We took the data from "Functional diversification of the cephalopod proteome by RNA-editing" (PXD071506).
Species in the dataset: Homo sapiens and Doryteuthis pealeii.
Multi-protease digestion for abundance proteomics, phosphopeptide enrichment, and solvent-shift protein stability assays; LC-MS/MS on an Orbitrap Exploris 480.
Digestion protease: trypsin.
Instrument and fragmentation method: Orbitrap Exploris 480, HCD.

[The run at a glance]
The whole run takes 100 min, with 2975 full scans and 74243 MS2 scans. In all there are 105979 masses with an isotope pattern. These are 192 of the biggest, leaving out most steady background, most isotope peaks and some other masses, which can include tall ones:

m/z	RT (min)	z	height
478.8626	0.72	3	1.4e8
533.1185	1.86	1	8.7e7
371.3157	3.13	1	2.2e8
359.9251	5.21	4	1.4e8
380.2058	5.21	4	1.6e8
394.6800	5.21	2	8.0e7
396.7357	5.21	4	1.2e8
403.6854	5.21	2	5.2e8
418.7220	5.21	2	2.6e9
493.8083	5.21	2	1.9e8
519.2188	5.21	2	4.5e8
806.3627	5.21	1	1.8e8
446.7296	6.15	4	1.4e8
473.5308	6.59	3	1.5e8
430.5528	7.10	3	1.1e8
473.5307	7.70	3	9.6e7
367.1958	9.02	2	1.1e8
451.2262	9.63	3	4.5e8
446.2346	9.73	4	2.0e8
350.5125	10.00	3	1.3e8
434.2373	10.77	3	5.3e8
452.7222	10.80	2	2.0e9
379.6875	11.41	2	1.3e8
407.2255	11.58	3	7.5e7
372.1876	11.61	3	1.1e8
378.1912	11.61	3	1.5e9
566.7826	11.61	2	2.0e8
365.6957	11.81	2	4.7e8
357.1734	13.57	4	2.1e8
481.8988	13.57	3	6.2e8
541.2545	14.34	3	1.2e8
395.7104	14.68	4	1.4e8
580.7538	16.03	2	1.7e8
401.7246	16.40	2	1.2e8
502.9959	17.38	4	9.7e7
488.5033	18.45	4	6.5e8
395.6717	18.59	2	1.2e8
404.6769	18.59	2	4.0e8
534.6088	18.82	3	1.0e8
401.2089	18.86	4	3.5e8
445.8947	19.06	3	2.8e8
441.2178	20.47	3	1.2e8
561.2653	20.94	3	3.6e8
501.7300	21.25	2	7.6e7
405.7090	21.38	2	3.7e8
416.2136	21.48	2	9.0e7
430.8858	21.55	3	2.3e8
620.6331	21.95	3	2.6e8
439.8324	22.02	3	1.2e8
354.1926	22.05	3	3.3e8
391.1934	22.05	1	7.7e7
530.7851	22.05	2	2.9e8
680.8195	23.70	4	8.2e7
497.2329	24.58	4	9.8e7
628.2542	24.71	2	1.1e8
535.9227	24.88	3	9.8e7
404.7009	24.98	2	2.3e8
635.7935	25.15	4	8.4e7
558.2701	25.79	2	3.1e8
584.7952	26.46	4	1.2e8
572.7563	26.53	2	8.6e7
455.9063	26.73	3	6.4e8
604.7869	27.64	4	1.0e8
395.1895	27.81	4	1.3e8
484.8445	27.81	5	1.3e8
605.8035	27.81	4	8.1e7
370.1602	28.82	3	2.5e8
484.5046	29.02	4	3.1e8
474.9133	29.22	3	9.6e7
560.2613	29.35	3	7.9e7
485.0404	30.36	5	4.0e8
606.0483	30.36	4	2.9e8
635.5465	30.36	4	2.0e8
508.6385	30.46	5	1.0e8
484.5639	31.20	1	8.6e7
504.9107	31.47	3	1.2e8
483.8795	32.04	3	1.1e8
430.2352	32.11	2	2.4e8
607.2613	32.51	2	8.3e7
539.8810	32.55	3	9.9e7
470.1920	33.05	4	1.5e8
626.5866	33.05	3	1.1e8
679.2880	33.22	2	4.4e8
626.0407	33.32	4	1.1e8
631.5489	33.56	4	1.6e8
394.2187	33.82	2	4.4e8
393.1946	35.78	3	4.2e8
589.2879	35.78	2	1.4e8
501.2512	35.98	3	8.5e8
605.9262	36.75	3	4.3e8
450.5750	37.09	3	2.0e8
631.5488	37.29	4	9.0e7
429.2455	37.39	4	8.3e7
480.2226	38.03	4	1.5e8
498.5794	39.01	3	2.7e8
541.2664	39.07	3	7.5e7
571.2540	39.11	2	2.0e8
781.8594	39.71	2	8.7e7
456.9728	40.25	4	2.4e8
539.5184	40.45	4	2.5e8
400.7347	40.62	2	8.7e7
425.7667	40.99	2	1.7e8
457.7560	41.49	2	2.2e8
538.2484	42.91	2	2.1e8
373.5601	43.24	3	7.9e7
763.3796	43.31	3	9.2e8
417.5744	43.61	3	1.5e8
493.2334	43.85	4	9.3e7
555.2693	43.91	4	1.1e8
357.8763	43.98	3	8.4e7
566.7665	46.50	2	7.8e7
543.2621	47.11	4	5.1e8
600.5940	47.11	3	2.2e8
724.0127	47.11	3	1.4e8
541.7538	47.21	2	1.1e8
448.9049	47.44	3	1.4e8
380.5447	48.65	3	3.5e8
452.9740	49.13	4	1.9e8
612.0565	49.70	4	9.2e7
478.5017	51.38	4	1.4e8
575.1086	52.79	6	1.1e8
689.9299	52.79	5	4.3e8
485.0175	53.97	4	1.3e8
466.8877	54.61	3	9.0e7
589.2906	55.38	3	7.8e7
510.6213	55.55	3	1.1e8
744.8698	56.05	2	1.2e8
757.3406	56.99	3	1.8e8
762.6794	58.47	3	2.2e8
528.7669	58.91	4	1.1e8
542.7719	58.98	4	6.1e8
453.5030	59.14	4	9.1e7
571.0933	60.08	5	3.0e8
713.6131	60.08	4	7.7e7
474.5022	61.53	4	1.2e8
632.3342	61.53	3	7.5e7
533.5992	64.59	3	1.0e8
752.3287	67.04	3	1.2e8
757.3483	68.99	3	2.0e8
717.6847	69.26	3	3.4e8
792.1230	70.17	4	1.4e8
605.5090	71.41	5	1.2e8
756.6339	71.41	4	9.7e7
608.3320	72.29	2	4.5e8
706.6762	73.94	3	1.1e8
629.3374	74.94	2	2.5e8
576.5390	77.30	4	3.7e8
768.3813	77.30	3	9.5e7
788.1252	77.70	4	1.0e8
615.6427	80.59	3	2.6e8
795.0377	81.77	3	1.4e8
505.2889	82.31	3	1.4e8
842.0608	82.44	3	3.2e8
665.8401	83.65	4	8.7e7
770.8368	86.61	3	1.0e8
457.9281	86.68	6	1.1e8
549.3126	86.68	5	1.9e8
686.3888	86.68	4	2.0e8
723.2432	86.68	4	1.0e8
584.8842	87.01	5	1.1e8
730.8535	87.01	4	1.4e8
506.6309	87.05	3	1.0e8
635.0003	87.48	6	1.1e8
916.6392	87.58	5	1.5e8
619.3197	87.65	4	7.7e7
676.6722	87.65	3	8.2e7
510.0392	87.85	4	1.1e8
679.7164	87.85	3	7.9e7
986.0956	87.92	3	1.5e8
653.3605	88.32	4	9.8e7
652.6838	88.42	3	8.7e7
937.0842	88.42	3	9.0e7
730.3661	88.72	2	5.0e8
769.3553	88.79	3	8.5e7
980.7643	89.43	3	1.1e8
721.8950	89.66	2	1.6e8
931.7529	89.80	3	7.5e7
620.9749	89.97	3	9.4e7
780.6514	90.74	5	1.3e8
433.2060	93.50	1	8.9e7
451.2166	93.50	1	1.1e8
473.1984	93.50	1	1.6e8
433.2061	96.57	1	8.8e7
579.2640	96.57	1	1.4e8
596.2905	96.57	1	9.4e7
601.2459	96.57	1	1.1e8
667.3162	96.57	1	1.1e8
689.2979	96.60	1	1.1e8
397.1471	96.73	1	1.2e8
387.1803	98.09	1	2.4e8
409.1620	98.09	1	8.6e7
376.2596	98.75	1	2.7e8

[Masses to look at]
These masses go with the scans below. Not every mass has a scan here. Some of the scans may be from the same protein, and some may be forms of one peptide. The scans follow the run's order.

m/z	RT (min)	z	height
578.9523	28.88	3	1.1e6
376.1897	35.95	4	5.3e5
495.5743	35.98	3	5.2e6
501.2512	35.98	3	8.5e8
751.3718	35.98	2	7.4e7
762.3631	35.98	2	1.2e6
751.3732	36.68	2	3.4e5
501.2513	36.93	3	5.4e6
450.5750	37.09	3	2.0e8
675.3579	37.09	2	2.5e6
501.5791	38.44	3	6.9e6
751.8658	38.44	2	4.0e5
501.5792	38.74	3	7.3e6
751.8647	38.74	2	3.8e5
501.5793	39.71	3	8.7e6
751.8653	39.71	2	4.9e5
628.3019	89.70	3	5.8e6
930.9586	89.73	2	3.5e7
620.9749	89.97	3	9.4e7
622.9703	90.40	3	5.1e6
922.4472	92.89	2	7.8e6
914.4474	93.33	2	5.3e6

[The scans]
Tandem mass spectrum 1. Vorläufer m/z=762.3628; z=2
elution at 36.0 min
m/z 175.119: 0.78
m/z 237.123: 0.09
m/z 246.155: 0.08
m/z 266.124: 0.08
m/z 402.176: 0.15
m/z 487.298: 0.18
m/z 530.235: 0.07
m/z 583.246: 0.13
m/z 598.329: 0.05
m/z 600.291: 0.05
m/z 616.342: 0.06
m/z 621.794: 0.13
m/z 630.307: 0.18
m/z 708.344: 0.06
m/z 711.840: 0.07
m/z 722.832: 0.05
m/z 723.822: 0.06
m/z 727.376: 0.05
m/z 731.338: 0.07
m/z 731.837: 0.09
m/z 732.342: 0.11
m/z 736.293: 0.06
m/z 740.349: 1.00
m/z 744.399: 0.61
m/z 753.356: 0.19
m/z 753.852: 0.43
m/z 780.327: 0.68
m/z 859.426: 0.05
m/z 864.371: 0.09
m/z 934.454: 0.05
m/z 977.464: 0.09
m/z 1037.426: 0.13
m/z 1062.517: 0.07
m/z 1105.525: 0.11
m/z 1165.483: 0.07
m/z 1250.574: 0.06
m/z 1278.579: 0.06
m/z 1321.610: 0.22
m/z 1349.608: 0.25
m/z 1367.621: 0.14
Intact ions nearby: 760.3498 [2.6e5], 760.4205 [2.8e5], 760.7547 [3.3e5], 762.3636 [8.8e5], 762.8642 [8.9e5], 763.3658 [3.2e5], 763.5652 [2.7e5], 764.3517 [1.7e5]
Annotated peaks:
m/z 175.119: y1
m/z 246.155: y2
m/z 487.298: y4
m/z 616.342: y5
m/z 744.399: y6
m/z 630.307: y10 2+
m/z 711.840: y11 2+
m/z 402.176: b3
m/z 530.235: b4
m/z 780.327: b6
m/z 1037.426: b8
m/z 1165.483: b9
m/z 583.246: b9 2+
m/z 1278.579: b10
m/z 1349.608: b11
m/z 598.329: y5-H2O
m/z 727.376: y6-NH3
m/z 977.464: y8-NH3
m/z 1105.525: y9-NH3
m/z 621.794: y10-NH3 2+
m/z 237.123: a2
m/z 1250.574: a10
m/z 1321.610: a11
m/z 753.356: parent-H2O 2+
m/z 753.852: parent-NH3 2+
m/z 266.124: HQ internal
Suggested sequence: TYHQIDQEQIAR and a sodium ion in place of a proton (+21.982 Da), position not fixed by the fragments
Assignment confidence: fairly confident, 90%

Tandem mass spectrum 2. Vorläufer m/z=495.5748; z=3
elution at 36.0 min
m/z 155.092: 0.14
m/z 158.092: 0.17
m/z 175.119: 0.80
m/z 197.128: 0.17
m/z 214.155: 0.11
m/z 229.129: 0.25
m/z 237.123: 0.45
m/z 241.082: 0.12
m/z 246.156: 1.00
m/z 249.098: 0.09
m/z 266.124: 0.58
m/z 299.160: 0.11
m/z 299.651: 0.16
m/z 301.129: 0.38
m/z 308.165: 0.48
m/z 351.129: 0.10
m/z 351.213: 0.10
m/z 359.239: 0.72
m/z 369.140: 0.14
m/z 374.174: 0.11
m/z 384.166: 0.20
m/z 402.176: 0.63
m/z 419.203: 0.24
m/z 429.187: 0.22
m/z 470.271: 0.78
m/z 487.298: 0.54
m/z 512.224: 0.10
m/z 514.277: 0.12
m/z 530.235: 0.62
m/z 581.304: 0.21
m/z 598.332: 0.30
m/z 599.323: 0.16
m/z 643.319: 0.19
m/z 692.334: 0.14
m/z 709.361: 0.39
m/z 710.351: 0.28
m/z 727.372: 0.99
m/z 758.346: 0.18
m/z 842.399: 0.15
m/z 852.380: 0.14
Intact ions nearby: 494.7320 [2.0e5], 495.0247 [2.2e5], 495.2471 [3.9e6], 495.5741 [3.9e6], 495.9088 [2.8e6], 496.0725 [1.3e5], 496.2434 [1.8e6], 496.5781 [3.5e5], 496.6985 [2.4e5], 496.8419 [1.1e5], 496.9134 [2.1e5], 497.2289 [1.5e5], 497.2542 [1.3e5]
Annotated peaks:
m/z 175.119: y1
m/z 246.156: y2
m/z 359.239: y3
m/z 487.298: y4
m/z 727.372: y6
m/z 842.399: y7
m/z 692.334: y11 2+
m/z 402.176: b3
m/z 530.235: b4
m/z 643.319: b5
m/z 758.346: b6
m/z 158.092: y1-NH3
m/z 229.129: y2-NH3
m/z 470.271: y4-NH3
m/z 598.332: y5-H2O
m/z 709.361: y6-H2O
m/z 710.351: y6-NH3
m/z 384.166: b3-H2O
m/z 512.224: b4-H2O
m/z 237.123: a2
m/z 241.082: Q[Ammonia-loss]E internal
m/z 266.124: HQ internal
m/z 301.129: YH internal
m/z 351.129: Q[Ammonia-loss]EQ-H2O internal
m/z 369.140: Q[Ammonia-loss]EQ internal
m/z 429.187: YHQ internal
Suggested sequence: TYHQIDQ[Ammonia-loss]EQIAR
Assignment confidence: tentative, 40%
Could also be: TYHQIDQEQ[Ammonia-loss]IAR - doubtful, 30%

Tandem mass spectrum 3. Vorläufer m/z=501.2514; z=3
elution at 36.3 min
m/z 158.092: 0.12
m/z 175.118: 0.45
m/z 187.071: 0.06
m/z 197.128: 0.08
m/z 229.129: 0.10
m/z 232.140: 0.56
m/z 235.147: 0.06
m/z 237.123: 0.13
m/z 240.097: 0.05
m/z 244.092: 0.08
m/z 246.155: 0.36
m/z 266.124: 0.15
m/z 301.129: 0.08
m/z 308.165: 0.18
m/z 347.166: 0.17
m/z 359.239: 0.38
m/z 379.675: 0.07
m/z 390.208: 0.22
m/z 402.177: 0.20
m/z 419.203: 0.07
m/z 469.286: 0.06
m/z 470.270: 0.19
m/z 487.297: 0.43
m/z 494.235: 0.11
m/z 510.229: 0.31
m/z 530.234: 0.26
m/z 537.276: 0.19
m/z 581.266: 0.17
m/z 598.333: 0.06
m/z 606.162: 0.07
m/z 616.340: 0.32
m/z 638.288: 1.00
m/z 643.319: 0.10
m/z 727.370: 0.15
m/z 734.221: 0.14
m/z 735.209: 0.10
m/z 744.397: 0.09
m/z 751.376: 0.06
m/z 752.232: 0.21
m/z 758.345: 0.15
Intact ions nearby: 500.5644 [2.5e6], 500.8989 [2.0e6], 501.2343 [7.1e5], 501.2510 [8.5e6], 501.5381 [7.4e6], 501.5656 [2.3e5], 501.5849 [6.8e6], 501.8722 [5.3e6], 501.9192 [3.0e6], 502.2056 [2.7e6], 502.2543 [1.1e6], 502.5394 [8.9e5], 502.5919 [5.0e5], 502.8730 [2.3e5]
Against scan 1, this peptide measures about 21.98 Da lighter. The peaks in common include that scan's b3, b4, y1, y2, y4, y5 and y6. Moved by the same mass: scan 1's b6 to 758.345.
Annotated peaks:
m/z 175.118: y1
m/z 246.155: y2
m/z 359.239: y3
m/z 487.297: y4
m/z 616.340: y5
m/z 744.397: y6
m/z 402.177: b3
m/z 530.234: b4
m/z 643.319: b5
m/z 758.345: b6
m/z 379.675: b6 2+
m/z 158.092: y1-NH3
m/z 229.129: y2-NH3
m/z 469.286: y4-H2O
m/z 470.270: y4-NH3
m/z 598.333: y5-H2O
m/z 727.370: y6-NH3
m/z 237.123: a2
m/z 751.376: parent 2+
m/z 244.092: DQ internal
m/z 266.124: HQ internal
m/z 301.129: YH internal
m/z 494.235: HQID internal
Suggested sequence: TYHQIDQEQIAR
Assignment confidence: confident, 99%

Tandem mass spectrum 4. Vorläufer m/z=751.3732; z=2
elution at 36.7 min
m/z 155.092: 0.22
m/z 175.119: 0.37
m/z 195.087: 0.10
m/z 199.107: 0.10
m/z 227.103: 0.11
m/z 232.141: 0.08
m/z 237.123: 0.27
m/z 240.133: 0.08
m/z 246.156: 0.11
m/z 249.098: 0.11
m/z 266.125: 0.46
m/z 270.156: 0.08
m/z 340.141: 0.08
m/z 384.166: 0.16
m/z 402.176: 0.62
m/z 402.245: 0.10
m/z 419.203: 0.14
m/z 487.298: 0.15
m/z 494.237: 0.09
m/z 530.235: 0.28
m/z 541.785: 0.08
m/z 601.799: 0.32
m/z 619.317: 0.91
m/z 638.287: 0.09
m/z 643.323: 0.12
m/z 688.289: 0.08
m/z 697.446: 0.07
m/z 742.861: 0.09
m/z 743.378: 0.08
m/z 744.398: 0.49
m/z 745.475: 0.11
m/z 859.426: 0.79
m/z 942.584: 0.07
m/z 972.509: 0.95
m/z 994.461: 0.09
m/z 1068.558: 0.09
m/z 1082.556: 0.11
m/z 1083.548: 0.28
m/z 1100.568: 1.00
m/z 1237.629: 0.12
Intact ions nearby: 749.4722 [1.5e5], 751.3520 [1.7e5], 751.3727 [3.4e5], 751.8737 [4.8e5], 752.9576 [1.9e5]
The same neutral mass as scan 3, at another charge and at about the same time. Recurring here: scan 3's b3, b4, b5, y1, y2, y4 and y6.
Annotated peaks:
m/z 175.119: y1
m/z 246.156: y2
m/z 487.298: y4
m/z 744.398: y6
m/z 859.426: y7
m/z 972.509: y8
m/z 1100.568: y9
m/z 1237.629: y10
m/z 619.317: y10 2+
m/z 402.176: b3
m/z 530.235: b4
m/z 643.323: b5
m/z 1082.556: y9-H2O
m/z 1083.548: y9-NH3
m/z 541.785: y9-H2O 2+
m/z 384.166: b3-H2O
m/z 237.123: a2
m/z 742.861: parent-NH3 2+
m/z 266.125: HQ internal
m/z 494.237: HQID internal
Suggested sequence: TYHQIDQEQIAR
Assignment confidence: confident, 99%

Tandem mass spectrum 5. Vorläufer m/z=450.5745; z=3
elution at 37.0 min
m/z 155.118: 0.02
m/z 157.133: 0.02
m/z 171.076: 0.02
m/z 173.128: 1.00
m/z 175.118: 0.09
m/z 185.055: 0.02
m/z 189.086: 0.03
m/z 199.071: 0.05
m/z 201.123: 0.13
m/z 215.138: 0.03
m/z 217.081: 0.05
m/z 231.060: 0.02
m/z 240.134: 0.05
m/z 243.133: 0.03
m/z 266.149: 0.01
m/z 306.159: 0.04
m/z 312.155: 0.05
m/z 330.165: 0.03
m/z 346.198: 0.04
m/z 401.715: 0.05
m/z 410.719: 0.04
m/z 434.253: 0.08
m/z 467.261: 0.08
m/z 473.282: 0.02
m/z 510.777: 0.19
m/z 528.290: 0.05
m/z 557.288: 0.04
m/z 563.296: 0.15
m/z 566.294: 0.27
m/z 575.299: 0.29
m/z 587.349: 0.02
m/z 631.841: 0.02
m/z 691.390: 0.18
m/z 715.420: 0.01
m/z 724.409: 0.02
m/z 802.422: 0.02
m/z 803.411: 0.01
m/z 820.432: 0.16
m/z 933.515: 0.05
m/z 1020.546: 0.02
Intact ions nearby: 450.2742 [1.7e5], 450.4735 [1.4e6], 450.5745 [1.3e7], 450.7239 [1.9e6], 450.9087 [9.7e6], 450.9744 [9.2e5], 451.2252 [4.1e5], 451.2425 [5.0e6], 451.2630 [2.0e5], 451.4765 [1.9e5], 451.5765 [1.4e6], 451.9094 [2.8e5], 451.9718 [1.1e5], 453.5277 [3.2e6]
Annotated peaks:
m/z 175.118: y1
m/z 306.159: y2
m/z 434.253: y3
m/z 563.296: y4
m/z 691.390: y5
m/z 346.198: y5 2+
m/z 820.432: y6
m/z 410.719: y6 2+
m/z 933.515: y7
m/z 467.261: y7 2+
m/z 1020.546: y8
m/z 510.777: y8 2+
m/z 575.299: y9 2+
m/z 631.841: y10 2+
m/z 201.123: b2
m/z 330.165: b3
m/z 802.422: y6-H2O
m/z 803.411: y6-NH3
m/z 401.715: y6-H2O 2+
m/z 566.294: y9-H2O 2+
m/z 312.155: b3-H2O
m/z 173.128: a2
m/z 189.086: ES-CO internal
m/z 199.071: ES-H2O internal
m/z 215.138: IE-CO internal
m/z 217.081: ES internal
m/z 243.133: IE internal
Suggested sequence: SIESLEKEKMR
Assignment confidence: confident, 99%

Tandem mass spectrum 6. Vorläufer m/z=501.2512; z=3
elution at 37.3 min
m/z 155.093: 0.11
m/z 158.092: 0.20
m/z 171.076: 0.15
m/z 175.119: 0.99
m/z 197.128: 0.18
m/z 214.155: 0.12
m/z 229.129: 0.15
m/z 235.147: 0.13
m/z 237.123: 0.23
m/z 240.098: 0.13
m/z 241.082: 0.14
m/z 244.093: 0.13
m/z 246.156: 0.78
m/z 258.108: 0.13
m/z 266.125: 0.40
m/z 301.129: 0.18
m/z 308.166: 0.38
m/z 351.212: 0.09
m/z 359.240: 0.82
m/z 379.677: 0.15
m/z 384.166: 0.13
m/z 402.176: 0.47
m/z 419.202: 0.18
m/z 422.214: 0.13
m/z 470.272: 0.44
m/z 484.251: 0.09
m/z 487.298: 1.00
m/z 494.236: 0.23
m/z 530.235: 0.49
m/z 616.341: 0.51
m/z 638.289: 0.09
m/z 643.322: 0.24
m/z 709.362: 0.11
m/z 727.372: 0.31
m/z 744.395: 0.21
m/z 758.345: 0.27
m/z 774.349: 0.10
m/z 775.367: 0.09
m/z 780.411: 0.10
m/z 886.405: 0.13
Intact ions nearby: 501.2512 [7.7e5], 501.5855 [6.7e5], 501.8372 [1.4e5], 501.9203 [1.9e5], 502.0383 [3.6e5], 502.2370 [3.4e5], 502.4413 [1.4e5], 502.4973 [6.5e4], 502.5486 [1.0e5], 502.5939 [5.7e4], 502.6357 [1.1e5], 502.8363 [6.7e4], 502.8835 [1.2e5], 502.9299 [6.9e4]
The same neutral mass as scan 4, in a different charge state. Shared peaks include scan 4's b3, b4, b5, y1, y2, y4 and y6.
Annotated peaks:
m/z 175.119: y1
m/z 246.156: y2
m/z 359.240: y3
m/z 487.298: y4
m/z 616.341: y5
m/z 744.395: y6
m/z 402.176: b3
m/z 530.235: b4
m/z 643.322: b5
m/z 758.345: b6
m/z 379.677: b6 2+
m/z 886.405: b7
m/z 158.092: y1-NH3
m/z 229.129: y2-NH3
m/z 470.272: y4-NH3
m/z 727.372: y6-NH3
m/z 384.166: b3-H2O
m/z 237.123: a2
m/z 240.098: QE-H2O internal
m/z 244.093: DQ internal
m/z 258.108: QE internal
m/z 266.125: HQ internal
m/z 301.129: YH internal
m/z 494.236: HQID internal
Suggested sequence: TYHQIDQEQIAR
Assignment confidence: confident, 99%

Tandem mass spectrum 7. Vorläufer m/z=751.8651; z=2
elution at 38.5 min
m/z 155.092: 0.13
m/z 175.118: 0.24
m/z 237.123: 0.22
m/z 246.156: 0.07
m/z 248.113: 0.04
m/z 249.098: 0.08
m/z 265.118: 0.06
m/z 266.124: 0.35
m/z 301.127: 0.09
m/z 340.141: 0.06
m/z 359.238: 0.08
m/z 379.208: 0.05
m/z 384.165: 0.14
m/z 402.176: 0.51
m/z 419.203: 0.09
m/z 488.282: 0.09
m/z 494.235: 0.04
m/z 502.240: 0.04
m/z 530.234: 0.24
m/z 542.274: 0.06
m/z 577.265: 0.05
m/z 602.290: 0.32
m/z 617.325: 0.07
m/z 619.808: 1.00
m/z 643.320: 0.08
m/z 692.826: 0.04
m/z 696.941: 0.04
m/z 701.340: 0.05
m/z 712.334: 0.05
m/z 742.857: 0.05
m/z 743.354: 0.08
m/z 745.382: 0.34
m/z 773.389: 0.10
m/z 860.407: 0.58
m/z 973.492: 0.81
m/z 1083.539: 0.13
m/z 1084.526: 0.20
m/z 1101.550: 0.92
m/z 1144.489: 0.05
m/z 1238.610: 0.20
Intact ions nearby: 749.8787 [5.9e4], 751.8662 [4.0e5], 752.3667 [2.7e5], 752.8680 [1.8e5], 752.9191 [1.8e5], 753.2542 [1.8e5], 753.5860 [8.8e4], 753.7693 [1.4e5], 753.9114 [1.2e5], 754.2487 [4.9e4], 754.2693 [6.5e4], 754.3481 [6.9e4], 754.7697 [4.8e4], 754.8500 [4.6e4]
Compared with scan 3, the neutral mass is about 0.98 Da heavier. Recurring here: that scan's b3, b4, b5, y1, y2 and y3. Moved by the same mass: that scan's y4 to 488.282, y5 to 617.325, y6 to 745.382.
Annotated peaks:
m/z 175.118: y1
m/z 246.156: y2
m/z 359.238: y3
m/z 488.282: y4
m/z 617.325: y5
m/z 745.382: y6
m/z 860.407: y7
m/z 973.492: y8
m/z 1101.550: y9
m/z 1238.610: y10
m/z 619.808: y10 2+
m/z 701.340: y11 2+
m/z 265.118: b2
m/z 402.176: b3
m/z 530.234: b4
m/z 643.320: b5
m/z 1144.489: b9
m/z 1083.539: y9-H2O
m/z 1084.526: y9-NH3
m/z 542.274: y9-H2O 2+
m/z 692.826: y11-NH3 2+
m/z 384.165: b3-H2O
m/z 237.123: a2
m/z 502.240: a4
m/z 742.857: parent-H2O 2+
m/z 743.354: parent-NH3 2+
m/z 266.124: HQ internal
m/z 301.127: YH internal
m/z 379.208: HQI internal
m/z 494.235: HQID internal
Suggested sequence: TYHQIDQEQ[Deamidated]IAR
Assignment confidence: confident, 99%

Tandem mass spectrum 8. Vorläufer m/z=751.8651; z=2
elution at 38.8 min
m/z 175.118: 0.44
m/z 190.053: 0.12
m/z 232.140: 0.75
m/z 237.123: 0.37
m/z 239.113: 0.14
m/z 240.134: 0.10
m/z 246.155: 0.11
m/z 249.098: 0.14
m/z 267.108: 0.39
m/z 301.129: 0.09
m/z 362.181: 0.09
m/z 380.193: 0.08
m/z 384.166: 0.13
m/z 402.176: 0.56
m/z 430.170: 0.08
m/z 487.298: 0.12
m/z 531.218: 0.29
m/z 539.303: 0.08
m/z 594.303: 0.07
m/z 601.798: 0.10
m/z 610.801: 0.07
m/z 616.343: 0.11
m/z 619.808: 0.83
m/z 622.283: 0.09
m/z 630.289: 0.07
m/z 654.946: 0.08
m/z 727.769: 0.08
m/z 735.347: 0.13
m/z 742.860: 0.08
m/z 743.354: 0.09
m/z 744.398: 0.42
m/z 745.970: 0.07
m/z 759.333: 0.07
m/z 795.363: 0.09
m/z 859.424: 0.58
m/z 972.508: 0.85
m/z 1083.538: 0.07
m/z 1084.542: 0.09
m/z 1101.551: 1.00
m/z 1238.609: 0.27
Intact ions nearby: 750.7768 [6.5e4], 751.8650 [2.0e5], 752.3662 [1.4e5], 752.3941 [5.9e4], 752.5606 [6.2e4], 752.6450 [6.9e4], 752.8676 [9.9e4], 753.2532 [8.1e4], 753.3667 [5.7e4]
The same precursor as scan 7 and at about the same time. A modification may sit on another residue here, which would move the fragments between the two sites. Recurring here: that scan's b3, y1, y2, y9, y10 and y10 2+.
Annotated peaks:
m/z 175.118: y1
m/z 246.155: y2
m/z 487.298: y4
m/z 616.343: y5
m/z 744.398: y6
m/z 859.424: y7
m/z 972.508: y8
m/z 1101.551: y9
m/z 1238.609: y10
m/z 619.808: y10 2+
m/z 402.176: b3
m/z 531.218: b4
m/z 759.333: b6
m/z 1083.538: y9-H2O
m/z 610.801: y10-H2O 2+
m/z 384.166: b3-H2O
m/z 237.123: a2
m/z 742.860: parent-H2O 2+
m/z 743.354: parent-NH3 2+
m/z 239.113: HQ[Deamidated]-CO internal
m/z 267.108: HQ[Deamidated] internal
m/z 301.129: YH internal
m/z 380.193: HQ[Deamidated]I internal
m/z 430.170: YHQ[Deamidated] internal
m/z 1084.542: y9-H2O isotope
Suggested sequence: TYHQ[Deamidated]IDQEQIAR
Assignment confidence: confident, 99%

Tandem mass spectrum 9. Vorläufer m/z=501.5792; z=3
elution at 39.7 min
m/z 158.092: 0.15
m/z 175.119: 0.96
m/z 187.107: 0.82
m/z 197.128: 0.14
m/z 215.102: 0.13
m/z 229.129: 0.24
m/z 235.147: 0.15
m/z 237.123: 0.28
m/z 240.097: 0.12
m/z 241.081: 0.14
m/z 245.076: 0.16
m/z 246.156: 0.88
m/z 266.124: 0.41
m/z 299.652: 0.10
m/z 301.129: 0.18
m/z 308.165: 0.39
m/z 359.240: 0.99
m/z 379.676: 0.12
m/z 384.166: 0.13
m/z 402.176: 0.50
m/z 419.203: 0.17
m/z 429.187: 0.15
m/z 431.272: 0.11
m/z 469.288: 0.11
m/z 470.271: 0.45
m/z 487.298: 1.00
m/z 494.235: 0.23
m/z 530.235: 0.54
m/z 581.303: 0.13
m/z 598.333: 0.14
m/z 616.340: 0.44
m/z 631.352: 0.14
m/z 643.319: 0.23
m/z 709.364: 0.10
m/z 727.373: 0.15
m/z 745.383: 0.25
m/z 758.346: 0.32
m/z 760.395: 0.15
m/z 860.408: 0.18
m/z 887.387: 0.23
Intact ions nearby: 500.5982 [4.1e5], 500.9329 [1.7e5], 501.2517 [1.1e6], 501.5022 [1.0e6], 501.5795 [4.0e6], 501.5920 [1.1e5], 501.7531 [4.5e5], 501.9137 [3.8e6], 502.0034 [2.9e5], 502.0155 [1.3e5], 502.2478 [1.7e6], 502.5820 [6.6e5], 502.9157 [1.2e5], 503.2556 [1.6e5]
Same neutral mass as scan 7, in a different charge state. A modification may sit on another residue here, which would move the fragments between the two sites. Recurring here: scan 7's b3, b4, b5, y1, y2, y3, y6 and y7.
Annotated peaks:
m/z 175.119: y1
m/z 246.156: y2
m/z 359.240: y3
m/z 487.298: y4
m/z 616.340: y5
m/z 745.383: y6
m/z 860.408: y7
m/z 402.176: b3
m/z 530.235: b4
m/z 643.319: b5
m/z 758.346: b6
m/z 379.676: b6 2+
m/z 887.387: b7
m/z 158.092: y1-NH3
m/z 229.129: y2-NH3
m/z 469.288: y4-H2O
m/z 470.271: y4-NH3
m/z 598.333: y5-H2O
m/z 727.373: y6-H2O
m/z 384.166: b3-H2O
m/z 237.123: a2
m/z 245.076: DQ[Deamidated] internal
m/z 266.124: HQ internal
m/z 301.129: YH internal
m/z 429.187: YHQ internal
m/z 494.235: HQID internal
Suggested sequence: TYHQIDQ[Deamidated]EQIAR
Assignment confidence: confident, 99%

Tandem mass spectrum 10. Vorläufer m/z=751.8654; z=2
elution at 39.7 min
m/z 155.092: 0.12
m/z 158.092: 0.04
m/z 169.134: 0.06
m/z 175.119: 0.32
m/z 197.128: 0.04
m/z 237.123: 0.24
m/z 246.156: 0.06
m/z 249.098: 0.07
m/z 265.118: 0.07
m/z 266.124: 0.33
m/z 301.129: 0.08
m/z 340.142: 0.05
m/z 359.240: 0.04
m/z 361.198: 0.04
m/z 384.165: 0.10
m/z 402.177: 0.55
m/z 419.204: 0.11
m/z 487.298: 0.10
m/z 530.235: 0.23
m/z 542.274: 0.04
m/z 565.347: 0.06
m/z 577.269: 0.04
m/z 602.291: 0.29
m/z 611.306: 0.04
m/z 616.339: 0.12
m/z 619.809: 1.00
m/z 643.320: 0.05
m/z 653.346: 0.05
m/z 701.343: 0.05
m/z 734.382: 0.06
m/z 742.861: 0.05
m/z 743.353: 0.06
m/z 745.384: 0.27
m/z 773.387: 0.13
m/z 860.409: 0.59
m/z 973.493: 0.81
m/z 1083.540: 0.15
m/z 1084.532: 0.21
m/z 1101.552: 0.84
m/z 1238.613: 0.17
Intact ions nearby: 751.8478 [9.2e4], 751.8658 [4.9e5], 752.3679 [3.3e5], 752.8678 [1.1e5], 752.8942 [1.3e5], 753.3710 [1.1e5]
The same neutral mass as scan 9, at another charge and at about the same time. Shared peaks include that scan's b5, y1, y2, y3, y4, y5, y6 and y7.
Annotated peaks:
m/z 175.119: y1
m/z 246.156: y2
m/z 359.240: y3
m/z 487.298: y4
m/z 616.339: y5
m/z 745.384: y6
m/z 860.409: y7
m/z 973.493: y8
m/z 1101.552: y9
m/z 1238.613: y10
m/z 619.809: y10 2+
m/z 701.343: y11 2+
m/z 265.118: b2
m/z 402.177: b3
m/z 530.235: b4
m/z 643.320: b5
m/z 158.092: y1-NH3
m/z 1083.540: y9-H2O
m/z 1084.532: y9-NH3
m/z 542.274: y9-H2O 2+
m/z 384.165: b3-H2O
m/z 237.123: a2
m/z 742.861: parent-H2O 2+
m/z 743.353: parent-NH3 2+
m/z 266.124: HQ internal
m/z 301.129: YH internal
Suggested sequence: TYHQIDQ[Deamidated]EQIAR
Assignment confidence: confident, 99%

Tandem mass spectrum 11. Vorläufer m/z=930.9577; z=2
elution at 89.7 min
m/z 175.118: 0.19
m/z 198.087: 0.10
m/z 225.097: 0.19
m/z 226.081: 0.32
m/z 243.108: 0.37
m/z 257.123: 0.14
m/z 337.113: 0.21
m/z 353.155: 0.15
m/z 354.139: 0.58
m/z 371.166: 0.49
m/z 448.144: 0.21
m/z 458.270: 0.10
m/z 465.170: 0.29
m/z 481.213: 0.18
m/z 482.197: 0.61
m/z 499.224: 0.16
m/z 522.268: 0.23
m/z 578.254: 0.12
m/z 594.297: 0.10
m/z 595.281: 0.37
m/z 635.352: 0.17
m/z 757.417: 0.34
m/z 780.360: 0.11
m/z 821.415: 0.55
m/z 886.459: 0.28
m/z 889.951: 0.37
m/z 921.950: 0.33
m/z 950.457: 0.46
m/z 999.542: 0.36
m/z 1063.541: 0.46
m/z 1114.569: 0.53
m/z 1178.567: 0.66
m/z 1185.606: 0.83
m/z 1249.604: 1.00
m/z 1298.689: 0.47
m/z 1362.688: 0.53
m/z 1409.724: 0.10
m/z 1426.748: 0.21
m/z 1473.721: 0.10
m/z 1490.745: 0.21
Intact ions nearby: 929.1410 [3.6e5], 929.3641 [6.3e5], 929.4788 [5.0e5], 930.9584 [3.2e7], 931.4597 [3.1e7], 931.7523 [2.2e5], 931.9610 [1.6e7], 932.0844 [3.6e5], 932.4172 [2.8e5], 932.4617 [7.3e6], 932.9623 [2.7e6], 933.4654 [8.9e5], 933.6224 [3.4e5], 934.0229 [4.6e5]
Annotated peaks:
m/z 175.118: y1
m/z 522.268: y4
m/z 635.352: y5
m/z 821.415: y7
m/z 950.457: y8
m/z 1063.541: y9
m/z 1178.567: y10
m/z 1249.604: y11
m/z 1362.688: y12
m/z 1490.745: y13
m/z 243.108: b2
m/z 371.166: b3
m/z 499.224: b4
m/z 458.270: y4-CH4SO
m/z 757.417: y7-CH4SO
m/z 886.459: y8-CH4SO
m/z 999.542: y9-CH4SO
m/z 1114.569: y10-CH4SO
m/z 1185.606: y11-CH4SO
m/z 1298.689: y12-CH4SO
m/z 1426.748: y13-CH4SO
m/z 1473.721: y13-NH3
m/z 225.097: b2-H2O
m/z 226.081: b2-NH3
m/z 353.155: b3-H2O
m/z 354.139: b3-NH3
m/z 481.213: b4-H2O
m/z 482.197: b4-NH3
m/z 594.297: b5-H2O
m/z 595.281: b5-NH3
m/z 780.360: b7-H2O
m/z 921.950: parent-H2O 2+
m/z 257.123: QQ internal
Suggested sequence: QNQQLADLEGEISM[Oxidation]LR
Assignment confidence: confident, 99%

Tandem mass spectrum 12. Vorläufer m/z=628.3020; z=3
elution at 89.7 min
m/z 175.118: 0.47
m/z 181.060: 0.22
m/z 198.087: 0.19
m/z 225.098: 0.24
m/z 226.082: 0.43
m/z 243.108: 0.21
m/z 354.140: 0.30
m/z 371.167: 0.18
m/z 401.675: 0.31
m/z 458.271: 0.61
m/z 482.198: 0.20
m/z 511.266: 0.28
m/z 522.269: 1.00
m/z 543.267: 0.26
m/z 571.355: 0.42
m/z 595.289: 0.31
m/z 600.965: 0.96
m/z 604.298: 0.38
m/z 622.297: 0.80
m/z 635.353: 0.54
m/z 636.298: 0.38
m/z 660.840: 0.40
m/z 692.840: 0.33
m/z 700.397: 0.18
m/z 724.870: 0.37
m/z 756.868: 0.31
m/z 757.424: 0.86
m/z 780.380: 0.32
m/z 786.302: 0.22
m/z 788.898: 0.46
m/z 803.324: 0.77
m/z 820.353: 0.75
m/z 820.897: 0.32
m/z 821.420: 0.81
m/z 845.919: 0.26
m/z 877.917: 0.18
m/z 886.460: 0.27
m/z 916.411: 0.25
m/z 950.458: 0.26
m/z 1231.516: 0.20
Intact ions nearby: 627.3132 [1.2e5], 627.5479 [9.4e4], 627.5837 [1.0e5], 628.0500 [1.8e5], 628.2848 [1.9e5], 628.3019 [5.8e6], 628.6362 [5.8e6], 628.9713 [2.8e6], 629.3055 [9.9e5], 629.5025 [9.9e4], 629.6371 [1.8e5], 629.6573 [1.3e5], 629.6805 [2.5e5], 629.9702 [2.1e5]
Compared with scan 11, this peptide measures about 21.98 Da heavier. Shared peaks include scan 11's b2, b3, y1, y4, y5, y7 and y8.
Annotated peaks:
m/z 175.118: y1
m/z 522.269: y4
m/z 635.353: y5
m/z 821.420: y7
m/z 950.458: y8
m/z 636.298: y11 2+
m/z 692.840: y12 2+
m/z 756.868: y13 2+
m/z 820.897: y14 2+
m/z 877.917: y15 2+
m/z 243.108: b2
m/z 371.167: b3
m/z 820.353: b7
m/z 458.271: y4-CH4SO
m/z 571.355: y5-CH4SO
m/z 700.397: y6-CH4SO
m/z 886.460: y8-CH4SO
m/z 604.298: y11-CH4SO 2+
m/z 660.840: y12-CH4SO 2+
m/z 724.870: y13-CH4SO 2+
m/z 788.898: y14-CH4SO 2+
m/z 845.919: y15-CH4SO 2+
m/z 225.098: b2-H2O
m/z 226.082: b2-NH3
m/z 354.140: b3-NH3
m/z 482.198: b4-NH3
m/z 803.324: b7-NH3
m/z 916.411: b8-NH3
m/z 1231.516: b11-NH3
m/z 622.297: parent-H2O 3+
Suggested sequence: QNQQLADLEGEISM[Oxidation]LR plus a sodium ion in place of a proton (+21.982 Da), site not determined
Assignment confidence: fairly confident, 90%

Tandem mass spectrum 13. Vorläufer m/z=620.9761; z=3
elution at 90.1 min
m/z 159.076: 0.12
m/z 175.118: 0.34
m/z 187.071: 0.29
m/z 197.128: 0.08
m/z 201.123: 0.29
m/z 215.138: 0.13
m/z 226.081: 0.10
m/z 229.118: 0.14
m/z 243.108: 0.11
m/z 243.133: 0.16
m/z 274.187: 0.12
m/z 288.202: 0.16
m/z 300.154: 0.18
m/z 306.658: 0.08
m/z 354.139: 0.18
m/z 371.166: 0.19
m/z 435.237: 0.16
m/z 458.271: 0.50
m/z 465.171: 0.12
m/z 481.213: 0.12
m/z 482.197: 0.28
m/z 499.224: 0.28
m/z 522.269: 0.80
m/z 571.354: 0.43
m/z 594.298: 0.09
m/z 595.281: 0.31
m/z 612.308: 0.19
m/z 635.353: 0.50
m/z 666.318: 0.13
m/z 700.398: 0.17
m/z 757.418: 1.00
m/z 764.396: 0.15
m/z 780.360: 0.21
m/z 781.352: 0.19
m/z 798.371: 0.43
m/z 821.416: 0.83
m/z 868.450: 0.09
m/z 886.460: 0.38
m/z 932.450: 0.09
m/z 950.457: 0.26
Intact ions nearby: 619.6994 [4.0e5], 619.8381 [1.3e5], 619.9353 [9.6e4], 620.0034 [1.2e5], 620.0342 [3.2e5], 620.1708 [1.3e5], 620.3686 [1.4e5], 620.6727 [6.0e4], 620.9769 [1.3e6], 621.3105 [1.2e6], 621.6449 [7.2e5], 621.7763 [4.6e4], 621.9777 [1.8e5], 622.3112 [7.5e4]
Same neutral mass as scan 11, in a different charge state and at about the same time. The peaks in common include scan 11's b2, b3, b4, y1, y4, y5, y7 and y8.
Annotated peaks:
m/z 175.118: y1
m/z 288.202: y2
m/z 435.237: y3
m/z 522.269: y4
m/z 635.353: y5
m/z 764.396: y6
m/z 821.416: y7
m/z 950.457: y8
m/z 243.108: b2
m/z 371.166: b3
m/z 499.224: b4
m/z 612.308: b5
m/z 798.371: b7
m/z 458.271: y4-CH4SO
m/z 571.354: y5-CH4SO
m/z 700.398: y6-CH4SO
m/z 757.418: y7-CH4SO
m/z 886.460: y8-CH4SO
m/z 932.450: y8-H2O
m/z 226.081: b2-NH3
m/z 354.139: b3-NH3
m/z 481.213: b4-H2O
m/z 482.197: b4-NH3
m/z 594.298: b5-H2O
m/z 595.281: b5-NH3
m/z 666.318: b6-NH3
m/z 780.360: b7-H2O
m/z 781.352: b7-NH3
m/z 159.076: AD-CO internal
m/z 187.071: AD internal
m/z 201.123: IS internal
m/z 215.138: LE-CO internal
m/z 229.118: DL internal
m/z 243.133: LE internal
m/z 300.154: LAD internal
Suggested sequence: QNQQLADLEGEISM[Oxidation]LR
Assignment confidence: confident, 99%

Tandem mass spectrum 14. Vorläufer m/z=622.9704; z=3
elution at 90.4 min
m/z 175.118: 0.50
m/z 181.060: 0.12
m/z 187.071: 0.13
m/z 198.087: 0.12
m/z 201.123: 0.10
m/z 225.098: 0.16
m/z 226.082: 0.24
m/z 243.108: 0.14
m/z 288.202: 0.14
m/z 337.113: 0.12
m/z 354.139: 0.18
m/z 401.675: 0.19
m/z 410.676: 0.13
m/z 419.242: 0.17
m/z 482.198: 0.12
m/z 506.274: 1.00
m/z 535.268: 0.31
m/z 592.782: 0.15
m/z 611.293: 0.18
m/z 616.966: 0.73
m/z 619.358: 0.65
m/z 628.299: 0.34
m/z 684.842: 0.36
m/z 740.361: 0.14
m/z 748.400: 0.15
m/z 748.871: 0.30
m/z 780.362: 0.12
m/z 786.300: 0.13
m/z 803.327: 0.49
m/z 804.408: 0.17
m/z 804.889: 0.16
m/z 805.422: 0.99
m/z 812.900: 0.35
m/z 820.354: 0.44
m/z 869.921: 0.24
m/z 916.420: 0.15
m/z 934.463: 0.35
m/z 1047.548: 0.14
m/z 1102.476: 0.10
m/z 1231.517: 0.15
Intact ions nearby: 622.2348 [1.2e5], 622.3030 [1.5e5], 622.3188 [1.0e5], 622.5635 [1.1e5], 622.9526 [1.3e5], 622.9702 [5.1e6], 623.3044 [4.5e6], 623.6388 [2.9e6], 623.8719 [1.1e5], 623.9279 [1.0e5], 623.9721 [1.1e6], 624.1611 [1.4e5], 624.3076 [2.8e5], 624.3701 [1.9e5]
Compared with scan 12, this peptide measures about 15.99 Da lighter. Recurring here: scan 12's b2, b7 and y1. Moved by the same mass, divided by the ion's charge: that scan's y4 to 506.274, y5 to 619.358, y7 to 805.422, y8 to 934.463, y11 2+ to 628.299.
Annotated peaks:
m/z 175.118: y1
m/z 288.202: y2
m/z 419.242: y3
m/z 506.274: y4
m/z 619.358: y5
m/z 748.400: y6
m/z 805.422: y7
m/z 934.463: y8
m/z 1047.548: y9
m/z 592.782: y10 2+
m/z 628.299: y11 2+
m/z 684.842: y12 2+
m/z 748.871: y13 2+
m/z 812.900: y14 2+
m/z 869.921: y15 2+
m/z 243.108: b2
m/z 820.354: b7
m/z 740.361: y13-NH3 2+
m/z 225.098: b2-H2O
m/z 226.082: b2-NH3
m/z 354.139: b3-NH3
m/z 482.198: b4-NH3
m/z 803.327: b7-NH3
m/z 1102.476: b10-NH3
m/z 1231.517: b11-NH3
m/z 616.966: parent-H2O 3+
m/z 187.071: EG internal
m/z 201.123: IS internal
Suggested sequence: QNQQLADLEGEISMLR with a sodium ion in place of a proton (+21.982 Da); the site is not settled
Assignment confidence: fairly confident, 90%

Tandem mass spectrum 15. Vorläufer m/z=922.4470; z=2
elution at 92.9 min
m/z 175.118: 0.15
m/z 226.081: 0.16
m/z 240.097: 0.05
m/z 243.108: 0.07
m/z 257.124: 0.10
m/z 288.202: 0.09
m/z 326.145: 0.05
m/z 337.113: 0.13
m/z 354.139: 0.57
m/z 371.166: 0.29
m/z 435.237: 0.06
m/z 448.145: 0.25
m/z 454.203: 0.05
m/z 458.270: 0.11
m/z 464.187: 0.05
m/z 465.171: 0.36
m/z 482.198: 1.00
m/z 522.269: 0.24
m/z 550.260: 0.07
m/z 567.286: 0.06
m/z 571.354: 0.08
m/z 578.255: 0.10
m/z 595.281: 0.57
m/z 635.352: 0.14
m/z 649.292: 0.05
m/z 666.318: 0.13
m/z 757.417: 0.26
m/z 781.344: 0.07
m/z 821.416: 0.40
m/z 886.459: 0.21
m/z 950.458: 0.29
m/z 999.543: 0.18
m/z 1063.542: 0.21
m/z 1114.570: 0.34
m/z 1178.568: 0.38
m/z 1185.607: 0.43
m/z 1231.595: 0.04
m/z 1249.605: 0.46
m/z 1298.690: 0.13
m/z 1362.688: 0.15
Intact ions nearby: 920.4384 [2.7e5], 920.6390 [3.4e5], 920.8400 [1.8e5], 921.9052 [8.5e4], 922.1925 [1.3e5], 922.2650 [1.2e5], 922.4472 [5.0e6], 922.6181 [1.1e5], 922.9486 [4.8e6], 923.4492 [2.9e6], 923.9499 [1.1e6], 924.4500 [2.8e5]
Relative to scan 11, the neutral mass is about 17.02 Da lighter. Shared peaks include that scan's y4, y5, y7, y8, y9, y10, y11 and y12. Moved by the same mass: scan 11's b2 to 226.081, b3 to 354.139, b4 to 482.198.
Annotated peaks:
m/z 175.118: y1
m/z 288.202: y2
m/z 435.237: y3
m/z 522.269: y4
m/z 635.352: y5
m/z 821.416: y7
m/z 950.458: y8
m/z 1063.542: y9
m/z 1178.568: y10
m/z 1249.605: y11
m/z 1362.688: y12
m/z 226.081: b2
m/z 354.139: b3
m/z 482.198: b4
m/z 595.281: b5
m/z 666.318: b6
m/z 781.344: b7
m/z 458.270: y4-CH4SO
m/z 571.354: y5-CH4SO
m/z 757.417: y7-CH4SO
m/z 886.459: y8-CH4SO
m/z 999.543: y9-CH4SO
m/z 1114.570: y10-CH4SO
m/z 1185.607: y11-CH4SO
m/z 1231.595: y11-H2O
m/z 1298.690: y12-CH4SO
m/z 337.113: b3-NH3
m/z 464.187: b4-H2O
m/z 465.171: b4-NH3
m/z 578.255: b5-NH3
m/z 649.292: b6-NH3
m/z 326.145: a3
m/z 454.203: a4
m/z 567.286: a5
m/z 243.108: NQ internal
m/z 257.124: QQ internal
m/z 371.166: NQQ internal
Suggested sequence: [Gln->pyro-Glu]-QNQQLADLEGEISM[Oxidation]LR
Assignment confidence: confident, 99%

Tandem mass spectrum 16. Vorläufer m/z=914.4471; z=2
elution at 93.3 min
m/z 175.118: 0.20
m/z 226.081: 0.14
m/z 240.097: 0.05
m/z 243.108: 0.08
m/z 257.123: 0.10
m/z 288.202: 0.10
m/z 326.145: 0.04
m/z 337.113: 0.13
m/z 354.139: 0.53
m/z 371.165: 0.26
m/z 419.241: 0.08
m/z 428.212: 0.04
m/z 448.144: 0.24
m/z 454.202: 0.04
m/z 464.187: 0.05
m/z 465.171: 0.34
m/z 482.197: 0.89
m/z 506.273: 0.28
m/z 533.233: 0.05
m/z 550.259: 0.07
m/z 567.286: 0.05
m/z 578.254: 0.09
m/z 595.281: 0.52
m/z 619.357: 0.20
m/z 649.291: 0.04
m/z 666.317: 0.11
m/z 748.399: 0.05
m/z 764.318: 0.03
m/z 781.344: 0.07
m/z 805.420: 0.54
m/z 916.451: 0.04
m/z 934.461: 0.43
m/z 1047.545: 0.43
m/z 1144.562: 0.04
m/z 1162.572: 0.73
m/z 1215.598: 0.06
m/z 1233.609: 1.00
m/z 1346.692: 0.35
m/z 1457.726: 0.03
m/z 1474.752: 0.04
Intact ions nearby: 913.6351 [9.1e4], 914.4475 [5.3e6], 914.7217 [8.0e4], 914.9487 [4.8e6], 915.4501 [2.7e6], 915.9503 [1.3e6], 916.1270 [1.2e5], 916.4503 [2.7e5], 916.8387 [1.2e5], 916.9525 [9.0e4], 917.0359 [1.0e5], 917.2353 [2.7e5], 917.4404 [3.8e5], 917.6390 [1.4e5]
Relative to scan 15, the neutral mass is about 16.00 Da lighter. The peaks in common include that scan's b2, b3, b4, b5, b6, b7, y1 and y2. Shifted by that mass: that scan's y3 to 419.241, y4 to 506.273, y5 to 619.357, y7 to 805.420, y8 to 934.461.
Annotated peaks:
m/z 175.118: y1
m/z 288.202: y2
m/z 419.241: y3
m/z 506.273: y4
m/z 619.357: y5
m/z 748.399: y6
m/z 805.420: y7
m/z 934.461: y8
m/z 1047.545: y9
m/z 1162.572: y10
m/z 1233.609: y11
m/z 1346.692: y12
m/z 1474.752: y13
m/z 226.081: b2
m/z 354.139: b3
m/z 482.197: b4
m/z 595.281: b5
m/z 666.317: b6
m/z 781.344: b7
m/z 916.451: y8-H2O
m/z 1144.562: y10-H2O
m/z 1215.598: y11-H2O
m/z 1457.726: y13-NH3
m/z 337.113: b3-NH3
m/z 464.187: b4-H2O
m/z 465.171: b4-NH3
m/z 578.254: b5-NH3
m/z 649.291: b6-NH3
m/z 764.318: b7-NH3
m/z 326.145: a3
m/z 454.202: a4
m/z 567.286: a5
m/z 243.108: NQ internal
m/z 257.123: QQ internal
m/z 371.165: NQQ internal
m/z 428.212: QLAD internal
Suggested sequence: [Gln->pyro-Glu]-QNQQLADLEGEISMLR
Assignment confidence: confident, 99%

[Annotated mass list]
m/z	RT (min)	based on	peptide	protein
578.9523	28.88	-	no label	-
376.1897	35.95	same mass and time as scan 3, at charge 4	TYHQIDQEQIAR	70 kDa neurofilament protein (Q01241)
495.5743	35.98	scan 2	TYHQIDQ[Ammonia-loss]EQIAR (only a guess)	70 kDa neurofilament protein (Q01241), if the peptide is right
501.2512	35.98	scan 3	TYHQIDQEQIAR	70 kDa neurofilament protein (Q01241)
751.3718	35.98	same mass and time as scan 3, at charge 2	TYHQIDQEQIAR	70 kDa neurofilament protein (Q01241)
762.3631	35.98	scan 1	TYHQIDQEQIAR plus a sodium ion in place of a proton (+21.982 Da), site not determined	70 kDa neurofilament protein (Q01241)
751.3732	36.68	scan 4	TYHQIDQEQIAR	70 kDa neurofilament protein (Q01241)
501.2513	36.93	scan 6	TYHQIDQEQIAR	70 kDa neurofilament protein (Q01241)
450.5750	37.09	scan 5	SIESLEKEKMR	70 kDa neurofilament protein (Q01241)
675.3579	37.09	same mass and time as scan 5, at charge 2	SIESLEKEKMR	70 kDa neurofilament protein (Q01241)
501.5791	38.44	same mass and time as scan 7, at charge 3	TYHQIDQEQ[Deamidated]IAR	70 kDa neurofilament protein (Q01241)
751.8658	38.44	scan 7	TYHQIDQEQ[Deamidated]IAR	70 kDa neurofilament protein (Q01241)
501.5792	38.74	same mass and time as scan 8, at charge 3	TYHQ[Deamidated]IDQEQIAR	70 kDa neurofilament protein (Q01241)
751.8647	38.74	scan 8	TYHQ[Deamidated]IDQEQIAR	70 kDa neurofilament protein (Q01241)
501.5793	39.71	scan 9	TYHQIDQ[Deamidated]EQIAR	70 kDa neurofilament protein (Q01241)
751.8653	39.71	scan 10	TYHQIDQ[Deamidated]EQIAR	70 kDa neurofilament protein (Q01241)
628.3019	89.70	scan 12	QNQQLADLEGEISM[Oxidation]LR, carrying a sodium ion in place of a proton (+21.982 Da) at an undetermined site	70 kDa neurofilament protein (Q01241)
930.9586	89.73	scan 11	QNQQLADLEGEISM[Oxidation]LR	70 kDa neurofilament protein (Q01241)
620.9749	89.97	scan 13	QNQQLADLEGEISM[Oxidation]LR	70 kDa neurofilament protein (Q01241)
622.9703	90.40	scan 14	QNQQLADLEGEISMLR, carrying a sodium ion in place of a proton (+21.982 Da) at an undetermined site	70 kDa neurofilament protein (Q01241)
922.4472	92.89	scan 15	[Gln->pyro-Glu]-QNQQLADLEGEISM[Oxidation]LR	70 kDa neurofilament protein (Q01241)
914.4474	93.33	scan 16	[Gln->pyro-Glu]-QNQQLADLEGEISMLR	70 kDa neurofilament protein (Q01241)

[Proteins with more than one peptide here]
- Scans 1, 3, 4, 5, 6, 7, 8, 9, 10, 11, 12, 13, 14, 15 and 16: 3 peptides of 70 kDa neurofilament protein (Q01241, Doryteuthis pealeii). These scans cover residues 190-217 and 219-229 of its 615 residues. Scan 2 may belong here too.